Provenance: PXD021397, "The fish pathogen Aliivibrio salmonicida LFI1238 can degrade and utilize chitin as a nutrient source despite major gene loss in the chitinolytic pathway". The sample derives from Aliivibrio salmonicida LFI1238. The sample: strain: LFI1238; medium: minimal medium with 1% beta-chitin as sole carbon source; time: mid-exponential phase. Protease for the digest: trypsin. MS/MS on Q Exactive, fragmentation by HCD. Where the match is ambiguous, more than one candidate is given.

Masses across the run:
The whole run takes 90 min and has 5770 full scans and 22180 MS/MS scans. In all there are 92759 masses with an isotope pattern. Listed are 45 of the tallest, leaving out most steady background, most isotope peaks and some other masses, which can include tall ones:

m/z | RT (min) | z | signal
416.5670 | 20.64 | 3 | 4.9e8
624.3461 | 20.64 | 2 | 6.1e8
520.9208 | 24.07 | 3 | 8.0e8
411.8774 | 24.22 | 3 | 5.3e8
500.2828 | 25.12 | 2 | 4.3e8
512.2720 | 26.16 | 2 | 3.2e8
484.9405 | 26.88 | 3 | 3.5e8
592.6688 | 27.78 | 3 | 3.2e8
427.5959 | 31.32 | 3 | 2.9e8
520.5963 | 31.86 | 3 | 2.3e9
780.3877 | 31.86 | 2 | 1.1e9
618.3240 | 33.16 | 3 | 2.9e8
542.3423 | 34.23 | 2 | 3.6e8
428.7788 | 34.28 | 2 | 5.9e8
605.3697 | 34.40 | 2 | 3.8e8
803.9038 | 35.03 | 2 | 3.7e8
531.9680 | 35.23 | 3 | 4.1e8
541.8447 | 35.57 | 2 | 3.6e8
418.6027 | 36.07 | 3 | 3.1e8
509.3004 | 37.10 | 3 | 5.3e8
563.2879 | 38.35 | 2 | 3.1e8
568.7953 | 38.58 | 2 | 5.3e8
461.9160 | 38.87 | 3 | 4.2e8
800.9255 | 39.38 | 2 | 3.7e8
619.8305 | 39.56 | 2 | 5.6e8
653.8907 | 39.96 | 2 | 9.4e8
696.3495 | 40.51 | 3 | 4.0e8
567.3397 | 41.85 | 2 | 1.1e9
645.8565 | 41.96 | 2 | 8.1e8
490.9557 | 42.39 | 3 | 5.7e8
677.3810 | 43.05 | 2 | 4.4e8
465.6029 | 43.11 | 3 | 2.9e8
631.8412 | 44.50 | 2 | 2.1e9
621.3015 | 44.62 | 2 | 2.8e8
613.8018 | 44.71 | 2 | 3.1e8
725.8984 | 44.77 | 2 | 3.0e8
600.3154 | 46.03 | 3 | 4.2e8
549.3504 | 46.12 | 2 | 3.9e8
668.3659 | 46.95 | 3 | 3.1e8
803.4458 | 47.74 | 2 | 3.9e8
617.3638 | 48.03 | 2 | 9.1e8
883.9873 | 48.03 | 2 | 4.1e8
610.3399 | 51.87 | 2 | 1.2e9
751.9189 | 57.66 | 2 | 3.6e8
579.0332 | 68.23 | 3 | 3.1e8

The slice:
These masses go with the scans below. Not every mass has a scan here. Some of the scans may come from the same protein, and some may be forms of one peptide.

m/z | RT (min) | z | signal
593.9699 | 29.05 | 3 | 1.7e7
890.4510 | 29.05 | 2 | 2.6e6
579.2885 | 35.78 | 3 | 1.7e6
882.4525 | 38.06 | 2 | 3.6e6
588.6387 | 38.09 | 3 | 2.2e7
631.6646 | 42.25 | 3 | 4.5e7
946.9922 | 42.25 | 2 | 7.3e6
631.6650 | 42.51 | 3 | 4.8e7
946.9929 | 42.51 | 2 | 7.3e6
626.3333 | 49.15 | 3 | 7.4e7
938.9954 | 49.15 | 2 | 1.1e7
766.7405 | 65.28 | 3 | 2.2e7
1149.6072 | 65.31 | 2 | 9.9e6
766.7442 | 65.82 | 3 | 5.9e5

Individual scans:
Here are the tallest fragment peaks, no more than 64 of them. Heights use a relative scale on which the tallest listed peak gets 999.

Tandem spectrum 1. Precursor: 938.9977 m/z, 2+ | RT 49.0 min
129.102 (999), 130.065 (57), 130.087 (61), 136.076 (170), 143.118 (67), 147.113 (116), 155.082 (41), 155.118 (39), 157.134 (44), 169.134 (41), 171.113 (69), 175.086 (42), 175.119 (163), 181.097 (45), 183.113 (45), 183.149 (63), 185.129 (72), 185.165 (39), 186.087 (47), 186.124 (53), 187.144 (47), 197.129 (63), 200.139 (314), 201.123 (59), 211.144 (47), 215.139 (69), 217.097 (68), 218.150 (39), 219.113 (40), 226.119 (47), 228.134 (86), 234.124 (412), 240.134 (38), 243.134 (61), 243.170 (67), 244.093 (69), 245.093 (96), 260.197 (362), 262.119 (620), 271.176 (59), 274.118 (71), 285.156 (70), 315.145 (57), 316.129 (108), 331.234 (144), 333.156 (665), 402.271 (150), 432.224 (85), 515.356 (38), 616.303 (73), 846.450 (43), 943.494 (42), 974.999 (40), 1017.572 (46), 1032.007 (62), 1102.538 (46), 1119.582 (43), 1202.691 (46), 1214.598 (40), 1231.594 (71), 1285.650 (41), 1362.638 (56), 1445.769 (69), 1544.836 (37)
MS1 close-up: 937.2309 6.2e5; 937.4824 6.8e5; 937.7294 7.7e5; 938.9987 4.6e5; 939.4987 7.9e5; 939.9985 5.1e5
What each peak is:
b3: 333.16
b2: 262.12
a2: 234.12
y2: 260.20
int(AK): 200.14
y4: 402.27
y3: 331.23
b3-NH3: 316.13
b2-NH3: 245.09
b4: 432.22
b11^2+: 616.30
int(IA): 185.13
b11: 1231.59
int(AV): 171.11
int(LE-CO): 215.14
int(DQ): 244.09
y13: 1445.77
y2-NH3: 243.17
int(AV-CO): 143.12
int(LE): 243.13
int(AAK): 271.18
b3-H2O: 315.15
b12: 1362.64
int(GK): 186.12
int(QG): 186.09
y11: 1202.69
y9: 1017.57
int(IA-CO): 157.13
int(FA): 219.11
y5: 515.36
y14: 1544.84
Hits: {"NFAVDQGKLEEMIAAKL": "very high, 99%"}
Protein: Transaldolase (tal, B6ERE2)

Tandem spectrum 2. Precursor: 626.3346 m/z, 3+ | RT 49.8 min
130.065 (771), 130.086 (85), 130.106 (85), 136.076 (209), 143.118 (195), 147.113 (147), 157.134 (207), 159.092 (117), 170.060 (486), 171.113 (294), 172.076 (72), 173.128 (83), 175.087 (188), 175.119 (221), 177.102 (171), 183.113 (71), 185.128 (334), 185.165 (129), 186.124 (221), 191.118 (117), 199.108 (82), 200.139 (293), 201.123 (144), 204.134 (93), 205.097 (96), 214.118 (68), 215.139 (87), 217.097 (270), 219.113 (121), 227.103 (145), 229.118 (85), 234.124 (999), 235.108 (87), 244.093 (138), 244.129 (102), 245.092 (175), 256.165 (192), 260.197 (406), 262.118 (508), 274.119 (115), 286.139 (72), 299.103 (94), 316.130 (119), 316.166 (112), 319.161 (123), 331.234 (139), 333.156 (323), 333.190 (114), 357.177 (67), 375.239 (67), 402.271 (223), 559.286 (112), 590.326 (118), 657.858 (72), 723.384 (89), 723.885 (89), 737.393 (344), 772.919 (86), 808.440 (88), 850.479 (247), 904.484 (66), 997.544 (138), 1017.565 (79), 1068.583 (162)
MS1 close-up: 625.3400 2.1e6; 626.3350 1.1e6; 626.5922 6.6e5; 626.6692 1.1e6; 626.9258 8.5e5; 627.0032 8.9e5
Same neutral mass as scan 1, in a different charge state. The peaks in common include scan 1's b2, b3, y2, y3, y4 and y9.
What each peak is:
a2: 234.12
b2: 262.12
y2: 260.20
b3: 333.16
y4: 402.27
int(IAA): 256.17
b2-NH3: 245.09
y3: 331.23
b3-NH3: 316.13
y13^2+ iso1: 723.89
y13^2+: 723.38
y15^2+: 808.44
y14^2+: 772.92
y9: 1017.57
int(AVD): 286.14
y8: 904.48
Hits: {"NFAVDQGKLEEMIAAKL": "very high, 99%"}
Protein: Transaldolase (tal, B6ERE2)

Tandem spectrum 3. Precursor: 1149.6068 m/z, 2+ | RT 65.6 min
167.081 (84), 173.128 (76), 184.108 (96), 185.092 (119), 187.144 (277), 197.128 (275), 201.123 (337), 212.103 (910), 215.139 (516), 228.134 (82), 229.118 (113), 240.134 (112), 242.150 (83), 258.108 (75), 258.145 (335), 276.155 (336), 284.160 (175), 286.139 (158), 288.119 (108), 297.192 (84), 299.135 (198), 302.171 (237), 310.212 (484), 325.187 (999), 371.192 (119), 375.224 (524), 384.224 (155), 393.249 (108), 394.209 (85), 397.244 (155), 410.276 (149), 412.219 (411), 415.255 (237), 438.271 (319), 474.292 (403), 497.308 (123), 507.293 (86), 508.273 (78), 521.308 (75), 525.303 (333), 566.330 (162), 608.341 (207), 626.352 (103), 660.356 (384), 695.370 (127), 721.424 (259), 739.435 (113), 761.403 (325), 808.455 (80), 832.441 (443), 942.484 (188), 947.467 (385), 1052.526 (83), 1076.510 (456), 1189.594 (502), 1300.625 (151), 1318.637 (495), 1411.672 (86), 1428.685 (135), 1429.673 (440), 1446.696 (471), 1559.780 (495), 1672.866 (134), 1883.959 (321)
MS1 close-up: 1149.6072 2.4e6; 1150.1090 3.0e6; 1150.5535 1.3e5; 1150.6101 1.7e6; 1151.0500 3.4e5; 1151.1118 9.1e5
What each peak is:
int(PNL): 325.19
int(PN): 212.10
y3: 375.22
b2: 215.14
y11: 1189.59
y12: 1318.64
y14: 1559.78
b3-H2O: 310.21
y13: 1446.70
y10: 1076.51
y8: 832.44
y13-NH3: 1429.67
int(ISPN): 412.22
y4: 474.29
y9: 947.47
y6: 660.36
int(IS): 201.12
y2: 276.16
y2-H2O: 258.15
y7: 761.40
y17: 1883.96
int(PNLL): 438.27
a2: 187.14
b2-H2O: 197.13
b7-H2O: 721.42
b4: 415.26
int(TIS): 302.17
b6-H2O: 608.34
int(SPN): 299.14
y17^2+: 942.48
int(TIS-H2O): 284.16
int(PNLLQ): 566.33
int(GEV): 286.14
b4-H2O: 397.24
y12-H2O: 1300.63
y13-H2O: 1428.69
y15: 1672.87
int(PNLLQE): 695.37
int(LQE): 371.19
int(SP): 185.09
int(EV): 229.12
b7: 739.44
int(DAT): 288.12
b6: 626.35
int(PN-CO): 184.11
int(SP-H2O): 167.08
int(LQ): 242.15
int(NL): 228.13
int(IS-CO): 173.13
int(QE): 258.11
Hits: {"LTISPNLLQELEDATGEVVEK": "very high, 99%"}
Protein: Transaldolase (tal, B6ERE2)

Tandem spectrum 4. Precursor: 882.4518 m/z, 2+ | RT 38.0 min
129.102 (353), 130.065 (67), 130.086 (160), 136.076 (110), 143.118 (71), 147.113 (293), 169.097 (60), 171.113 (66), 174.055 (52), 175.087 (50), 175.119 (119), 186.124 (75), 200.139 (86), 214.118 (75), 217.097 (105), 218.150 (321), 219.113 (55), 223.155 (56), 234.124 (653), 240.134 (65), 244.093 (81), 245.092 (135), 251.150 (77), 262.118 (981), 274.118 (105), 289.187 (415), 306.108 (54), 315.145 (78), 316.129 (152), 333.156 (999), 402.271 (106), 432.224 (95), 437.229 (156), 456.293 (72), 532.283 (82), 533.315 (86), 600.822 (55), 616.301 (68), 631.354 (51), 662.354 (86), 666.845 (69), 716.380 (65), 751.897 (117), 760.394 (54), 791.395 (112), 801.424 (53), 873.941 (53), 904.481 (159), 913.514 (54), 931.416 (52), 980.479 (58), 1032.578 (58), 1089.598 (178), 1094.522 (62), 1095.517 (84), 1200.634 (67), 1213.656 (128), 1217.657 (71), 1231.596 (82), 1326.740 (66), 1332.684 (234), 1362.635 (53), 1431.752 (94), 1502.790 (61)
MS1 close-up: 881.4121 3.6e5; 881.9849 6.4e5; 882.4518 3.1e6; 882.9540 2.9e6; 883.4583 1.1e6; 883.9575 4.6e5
Relative to scan 1, the neutral mass is about 113.09 Da lighter. The peaks in common include scan 1's b2, b3, b4, b11, b11^2+ and b12. Shifted by that mass: that scan's y4 to 289.19 (y3 here), y5 to 402.27 (y4 here), y9 to 904.48 (y8 here), y11 to 1089.60 (y10 here), y13 to 1332.68 (y12 here).
What each peak is:
b3: 333.16
b2: 262.12
a2: 234.12
y3: 289.19
y1-H2O: 129.10
y2: 218.15
y1: 147.11
y12: 1332.68
y10: 1089.60
y1-NH3: 130.09
y8: 904.48
b3-NH3: 316.13
b2-NH3: 245.09
y14^2+: 751.90
y7: 791.40
y4: 402.27
b4: 432.22
y13: 1431.75
y5: 533.32
y2-H2O: 200.14
y6: 662.35
b11: 1231.60
int(DQ): 244.09
b3-H2O: 315.15
int(GK): 186.12
y11: 1217.66
int(AV-CO): 143.12
y12^2+: 666.85
b11^2+: 616.30
y11-NH3: 1200.63
int(AV): 171.11
y13^2+: 716.38
y14: 1502.79
y9: 1032.58
int(FA): 219.11
y11-NH3^2+: 600.82
b12: 1362.64
prec-NH3^2+: 873.94
Hits: {"NFAVDQGKLEEMIAAK": "very high, 99%"}
Protein: Transaldolase (tal, B6ERE2)

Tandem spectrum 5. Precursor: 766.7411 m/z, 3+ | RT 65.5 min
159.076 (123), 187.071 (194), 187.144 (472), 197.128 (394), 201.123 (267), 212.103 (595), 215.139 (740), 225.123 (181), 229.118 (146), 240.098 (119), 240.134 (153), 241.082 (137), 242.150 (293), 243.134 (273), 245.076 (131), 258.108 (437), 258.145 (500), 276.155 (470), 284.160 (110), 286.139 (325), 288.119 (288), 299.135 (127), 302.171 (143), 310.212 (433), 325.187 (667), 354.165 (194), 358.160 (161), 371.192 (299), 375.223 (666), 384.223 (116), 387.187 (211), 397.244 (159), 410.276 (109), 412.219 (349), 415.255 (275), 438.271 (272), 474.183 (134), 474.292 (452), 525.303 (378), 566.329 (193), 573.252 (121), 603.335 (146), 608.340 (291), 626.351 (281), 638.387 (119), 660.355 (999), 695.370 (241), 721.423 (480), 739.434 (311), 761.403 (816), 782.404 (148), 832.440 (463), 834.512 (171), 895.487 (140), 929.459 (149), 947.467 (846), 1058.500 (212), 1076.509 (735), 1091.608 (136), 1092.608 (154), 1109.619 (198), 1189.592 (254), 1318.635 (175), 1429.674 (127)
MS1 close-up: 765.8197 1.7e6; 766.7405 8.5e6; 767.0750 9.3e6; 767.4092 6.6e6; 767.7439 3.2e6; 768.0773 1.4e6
Same neutral mass as scan 3, at another charge and at about the same time. The peaks in common include scan 3's y4, y6, y7, y8, y9, y10, y11 and y12.
What each peak is:
y6: 660.36
y9: 947.47
y7: 761.40
b2: 215.14
y10: 1076.51
int(PNL): 325.19
y3: 375.22
int(PN): 212.10
y2-H2O: 258.15
b7-H2O: 721.42
a2: 187.14
y2: 276.16
y8: 832.44
y4: 474.29
int(QE): 258.11
b3-H2O: 310.21
b2-H2O: 197.13
int(ISPN): 412.22
int(GEV): 286.14
b7: 739.43
int(LQE): 371.19
int(LQ): 242.15
b6-H2O: 608.34
int(DAT): 288.12
b6: 626.35
b4: 415.26
int(EL): 243.13
int(PNLL): 438.27
int(IS): 201.12
y11: 1189.59
int(PNLLQE): 695.37
y10-H2O: 1058.50
int(TGEV): 387.19
b10: 1109.62
int(DA): 187.07
int(PNLLQ): 566.33
int(EL-H2O): 225.12
y12: 1318.64
b8-H2O: 834.51
int(LED): 358.16
b4-H2O: 397.24
b10-H2O iso1: 1092.61
y9-H2O: 929.46
y5: 603.34
int(EV): 229.12
y5^2+: 302.17
b10-H2O: 1091.61
int(ED): 245.08
y13-NH3: 1429.67
int(SPN): 299.14
int(TG): 159.08
int(QE-H2O): 240.10
Hits: {"LTISPNLLQELEDATGEVVEK": "very high, 99%"}
Protein: Transaldolase (tal, B6ERE2)

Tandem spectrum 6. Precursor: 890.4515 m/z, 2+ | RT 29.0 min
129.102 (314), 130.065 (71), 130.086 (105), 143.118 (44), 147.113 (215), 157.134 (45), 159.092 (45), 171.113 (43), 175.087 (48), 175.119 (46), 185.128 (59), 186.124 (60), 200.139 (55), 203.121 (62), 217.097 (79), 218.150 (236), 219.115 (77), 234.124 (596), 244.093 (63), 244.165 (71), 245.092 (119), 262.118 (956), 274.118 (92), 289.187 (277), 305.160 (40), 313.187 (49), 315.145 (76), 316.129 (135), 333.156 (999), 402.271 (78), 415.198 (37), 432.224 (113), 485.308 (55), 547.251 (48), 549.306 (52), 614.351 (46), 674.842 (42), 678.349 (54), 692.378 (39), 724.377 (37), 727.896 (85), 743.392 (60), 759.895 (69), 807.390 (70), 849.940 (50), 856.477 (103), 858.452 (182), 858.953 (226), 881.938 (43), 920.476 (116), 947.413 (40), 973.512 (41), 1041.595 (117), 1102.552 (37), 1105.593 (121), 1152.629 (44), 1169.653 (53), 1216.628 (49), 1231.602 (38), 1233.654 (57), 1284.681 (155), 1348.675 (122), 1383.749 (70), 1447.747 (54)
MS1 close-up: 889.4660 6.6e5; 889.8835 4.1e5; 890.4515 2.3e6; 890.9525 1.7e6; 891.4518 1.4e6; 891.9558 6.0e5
Against scan 4, this peptide measures about 16.00 Da heavier. Recurring here: scan 4's b2, b3, b4, b11, y1, y2, y3 and y4. Shifted by that mass: scan 4's y5 to 549.31, y6 to 678.35, y7 to 807.39, y8 to 920.48, y10 to 1105.59.
What each peak is:
b3: 333.16
b2: 262.12
a2: 234.12
y1-H2O: 129.10
y3: 289.19
y2: 218.15
prec-CH4SO^2+ iso1: 858.95
y1: 147.11
prec-CH4SO^2+: 858.45
y12-CH4SO: 1284.68
b3-NH3: 316.13
y12: 1348.68
y10: 1105.59
b2-NH3: 245.09
y10-CH4SO: 1041.60
y8: 920.48
b4: 432.22
y1-NH3: 130.09
y8-CH4SO: 856.48
y14-CH4SO^2+: 727.90
y4: 402.27
int(FA): 219.12
b3-H2O: 315.15
y7: 807.39
y13-CH4SO: 1383.75
y14^2+: 759.90
int(DQ): 244.09
y7-CH4SO: 743.39
int(GK): 186.12
int(IA): 185.13
y11: 1233.65
y5-CH4SO: 485.31
y2-H2O: 200.14
y6: 678.35
y13: 1447.75
y11-CH4SO: 1169.65
y5: 549.31
y11-NH3: 1216.63
b5: 547.25
y6-CH4SO: 614.35
int(IA-CO): 157.13
int(AV-CO): 143.12
int(AV): 171.11
prec-NH3^2+: 881.94
y12^2+: 674.84
b9: 973.51
a3: 305.16
y13-CH4SO^2+: 692.38
b11: 1231.60
y13^2+: 724.38
b4-NH3: 415.20
b10: 1102.55
Hits: {"NFAVDQGKLEEM[+15.9949]IAAK": "very high, 99%"}
Protein: Transaldolase (tal, B6ERE2)

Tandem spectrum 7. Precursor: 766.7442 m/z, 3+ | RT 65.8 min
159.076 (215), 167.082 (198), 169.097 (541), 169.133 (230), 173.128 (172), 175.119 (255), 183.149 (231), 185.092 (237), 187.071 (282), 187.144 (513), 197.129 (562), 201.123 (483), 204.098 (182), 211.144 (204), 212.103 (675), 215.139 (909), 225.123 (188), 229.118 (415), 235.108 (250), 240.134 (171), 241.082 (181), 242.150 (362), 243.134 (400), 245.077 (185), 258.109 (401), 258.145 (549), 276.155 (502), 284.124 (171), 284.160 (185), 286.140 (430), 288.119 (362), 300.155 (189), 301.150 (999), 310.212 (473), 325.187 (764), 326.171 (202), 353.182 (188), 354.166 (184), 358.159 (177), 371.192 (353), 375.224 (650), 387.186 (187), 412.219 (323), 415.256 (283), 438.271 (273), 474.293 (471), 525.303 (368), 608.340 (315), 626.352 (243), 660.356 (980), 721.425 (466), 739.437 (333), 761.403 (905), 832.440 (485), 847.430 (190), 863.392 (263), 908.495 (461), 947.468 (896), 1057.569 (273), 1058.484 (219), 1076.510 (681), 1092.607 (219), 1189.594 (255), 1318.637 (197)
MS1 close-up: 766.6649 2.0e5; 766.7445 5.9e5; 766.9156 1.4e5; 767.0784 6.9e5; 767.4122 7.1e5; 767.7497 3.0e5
The same precursor as scan 5 and at about the same time. Recurring here: scan 5's y4, y6, y7, y8, y9, y10, y11 and y12.
What each peak is:
y6: 660.36
b2: 215.14
y7: 761.40
y9: 947.47
int(PNL): 325.19
y10: 1076.51
int(PN): 212.10
y3: 375.22
b2-H2O: 197.13
y2-H2O: 258.15
a2: 187.14
y2: 276.16
y8: 832.44
int(IS): 201.12
b3-H2O: 310.21
y4: 474.29
b7-H2O: 721.43
int(GEV): 286.14
int(EV): 229.12
int(QE): 258.11
int(EL): 243.13
int(LQ): 242.15
int(DAT): 288.12
int(LQE): 371.19
b7: 739.44
int(ISPN): 412.22
b6-H2O: 608.34
b4: 415.26
int(DA): 187.07
int(PNLL): 438.27
y11: 1189.59
b6: 626.35
int(SP): 185.09
int(TG): 159.08
int(SP-H2O): 167.08
y12: 1318.64
int(EL-H2O): 225.12
int(LQE-H2O): 353.18
int(TGEV): 387.19
int(ED): 245.08
int(LED): 358.16
int(IS-CO): 173.13
Hits: {"LTISPNLLQELEDATGEVVEK": "very high, 99%"}
Protein: Transaldolase (tal, B6ERE2)

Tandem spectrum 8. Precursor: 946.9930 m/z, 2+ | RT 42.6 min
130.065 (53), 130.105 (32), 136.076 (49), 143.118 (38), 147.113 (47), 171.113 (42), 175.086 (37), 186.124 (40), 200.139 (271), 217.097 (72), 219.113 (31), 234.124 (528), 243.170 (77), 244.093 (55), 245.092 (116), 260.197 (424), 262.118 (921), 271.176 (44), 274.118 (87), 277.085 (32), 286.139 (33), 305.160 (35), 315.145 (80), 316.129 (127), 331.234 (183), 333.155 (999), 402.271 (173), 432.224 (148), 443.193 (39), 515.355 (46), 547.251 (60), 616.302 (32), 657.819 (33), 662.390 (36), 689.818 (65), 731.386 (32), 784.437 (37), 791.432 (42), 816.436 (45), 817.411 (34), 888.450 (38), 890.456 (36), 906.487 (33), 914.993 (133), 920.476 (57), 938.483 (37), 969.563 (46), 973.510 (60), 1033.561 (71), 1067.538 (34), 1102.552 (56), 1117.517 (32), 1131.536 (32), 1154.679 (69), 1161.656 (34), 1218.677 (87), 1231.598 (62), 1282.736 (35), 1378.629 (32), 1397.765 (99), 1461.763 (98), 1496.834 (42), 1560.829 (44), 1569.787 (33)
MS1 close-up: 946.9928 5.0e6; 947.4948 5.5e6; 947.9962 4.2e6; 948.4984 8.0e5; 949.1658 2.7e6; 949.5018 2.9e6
Compared with scan 2, this peptide measures about 15.99 Da heavier. Recurring here: that scan's b2, b3, y2, y3 and y4. Shifted by that mass, divided by the ion's charge: that scan's y8 to 920.48, y9 to 1033.56, y13^2+ to 731.39, y15^2+ to 816.44.
What each peak is:
b3: 333.16
b2: 262.12
a2: 234.12
y2: 260.20
int(AK): 200.14
y3: 331.23
y4: 402.27
b4: 432.22
prec-CH4SO^2+: 914.99
b3-NH3: 316.13
b2-NH3: 245.09
y13-CH4SO: 1397.77
y13: 1461.76
y11: 1218.68
b3-H2O: 315.15
y2-NH3: 243.17
y9: 1033.56
y11-CH4SO: 1154.68
b12^2+: 689.82
b11: 1231.60
b5: 547.25
b9: 973.51
y8: 920.48
b10: 1102.55
int(DQ): 244.09
y9-CH4SO: 969.56
y5: 515.36
y15^2+: 816.44
y14: 1560.83
int(AAK): 271.18
y14-CH4SO: 1496.83
int(AV): 171.11
y7: 791.43
int(GK): 186.12
int(AV-CO): 143.12
prec-NH3^2+: 938.48
y15-CH4SO^2+: 784.44
y6: 662.39
y12-CH4SO: 1282.74
a3: 305.16
y10: 1161.66
b15-CH4SO: 1569.79
int(AVD): 286.14
int(EM[+15.9949]): 277.09
y13^2+: 731.39
b12: 1378.63
b11^2+: 616.30
int(FA): 219.11
Hits: {"NFAVDQGKLEEM[+15.9949]IAAKL": "very high, 99%"}
Protein: Transaldolase (tal, B6ERE2)

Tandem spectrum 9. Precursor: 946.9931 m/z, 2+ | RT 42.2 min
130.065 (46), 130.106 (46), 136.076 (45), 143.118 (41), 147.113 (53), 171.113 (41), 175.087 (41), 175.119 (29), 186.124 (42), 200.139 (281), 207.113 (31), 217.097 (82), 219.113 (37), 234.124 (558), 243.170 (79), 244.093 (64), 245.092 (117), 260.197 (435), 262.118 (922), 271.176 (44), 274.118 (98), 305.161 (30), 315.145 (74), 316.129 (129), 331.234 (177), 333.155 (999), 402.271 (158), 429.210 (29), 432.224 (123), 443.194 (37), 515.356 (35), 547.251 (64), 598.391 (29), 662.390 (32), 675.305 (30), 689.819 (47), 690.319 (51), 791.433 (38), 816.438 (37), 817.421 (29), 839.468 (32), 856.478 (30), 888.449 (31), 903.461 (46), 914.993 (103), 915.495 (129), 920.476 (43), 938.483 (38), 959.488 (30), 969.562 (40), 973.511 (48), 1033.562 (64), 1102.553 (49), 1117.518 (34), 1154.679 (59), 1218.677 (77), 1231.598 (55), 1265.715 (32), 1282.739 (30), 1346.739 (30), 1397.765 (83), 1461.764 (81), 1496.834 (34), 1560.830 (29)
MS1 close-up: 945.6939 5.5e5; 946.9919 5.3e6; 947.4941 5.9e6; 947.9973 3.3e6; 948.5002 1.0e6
The same precursor as scan 8 and at about the same time. The peaks in common include scan 8's y6, y7, y8, y9, y11, y13, y14 and y15^2+.
What each peak is:
b3: 333.16
b2: 262.12
a2: 234.12
y2: 260.20
int(AK): 200.14
y3: 331.23
y4: 402.27
b3-NH3: 316.13
prec-CH4SO^2+ iso1: 915.50
b4: 432.22
b2-NH3: 245.09
prec-CH4SO^2+: 914.99
y13-CH4SO: 1397.77
y13: 1461.76
y2-NH3: 243.17
y11: 1218.68
b3-H2O: 315.15
y9: 1033.56
int(DQ): 244.09
b5: 547.25
y11-CH4SO: 1154.68
b11: 1231.60
b12^2+ iso1: 690.32
b10: 1102.55
b9: 973.51
b12^2+: 689.82
int(AAK): 271.18
y8: 920.48
int(GK): 186.12
int(AV-CO): 143.12
int(AV): 171.11
y9-CH4SO: 969.56
prec-NH3^2+: 938.48
y7: 791.43
y15^2+: 816.44
int(FA): 219.11
y5: 515.36
y14-CH4SO: 1496.83
y6: 662.39
y8-CH4SO: 856.48
a3: 305.16
y12: 1346.74
b6: 675.31
y12-CH4SO: 1282.74
y6-CH4SO: 598.39
int(DQGK): 429.21
y14: 1560.83
Hits: {"NFAVDQGKLEEM[+15.9949]IAAKL": "very high, 99%"}
Protein: Transaldolase (tal, B6ERE2)

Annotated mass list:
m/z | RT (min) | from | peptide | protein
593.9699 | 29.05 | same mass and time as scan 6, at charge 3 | NFAVDQGKLEEM[+15.9949]IAAK | tal
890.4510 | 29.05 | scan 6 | NFAVDQGKLEEM[+15.9949]IAAK | tal
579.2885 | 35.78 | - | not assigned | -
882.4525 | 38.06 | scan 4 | NFAVDQGKLEEMIAAK | tal
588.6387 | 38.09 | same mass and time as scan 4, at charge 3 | NFAVDQGKLEEMIAAK | tal
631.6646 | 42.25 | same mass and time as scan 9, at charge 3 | NFAVDQGKLEEM[+15.9949]IAAKL | tal
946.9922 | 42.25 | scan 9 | NFAVDQGKLEEM[+15.9949]IAAKL | tal
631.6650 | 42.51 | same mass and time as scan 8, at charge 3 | NFAVDQGKLEEM[+15.9949]IAAKL | tal
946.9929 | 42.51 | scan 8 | NFAVDQGKLEEM[+15.9949]IAAKL | tal
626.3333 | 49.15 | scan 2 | NFAVDQGKLEEMIAAKL | tal
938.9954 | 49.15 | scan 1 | NFAVDQGKLEEMIAAKL | tal
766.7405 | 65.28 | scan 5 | LTISPNLLQELEDATGEVVEK | tal
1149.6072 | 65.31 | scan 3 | LTISPNLLQELEDATGEVVEK | tal
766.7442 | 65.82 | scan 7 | LTISPNLLQELEDATGEVVEK | tal

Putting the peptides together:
- Scans 1, 2, 3, 4, 5, 6, 7, 8 and 9: 3 peptides of Transaldolase (tal, B6ERE2). These scans cover residues 241-261 and 300-316 of its 316 residues.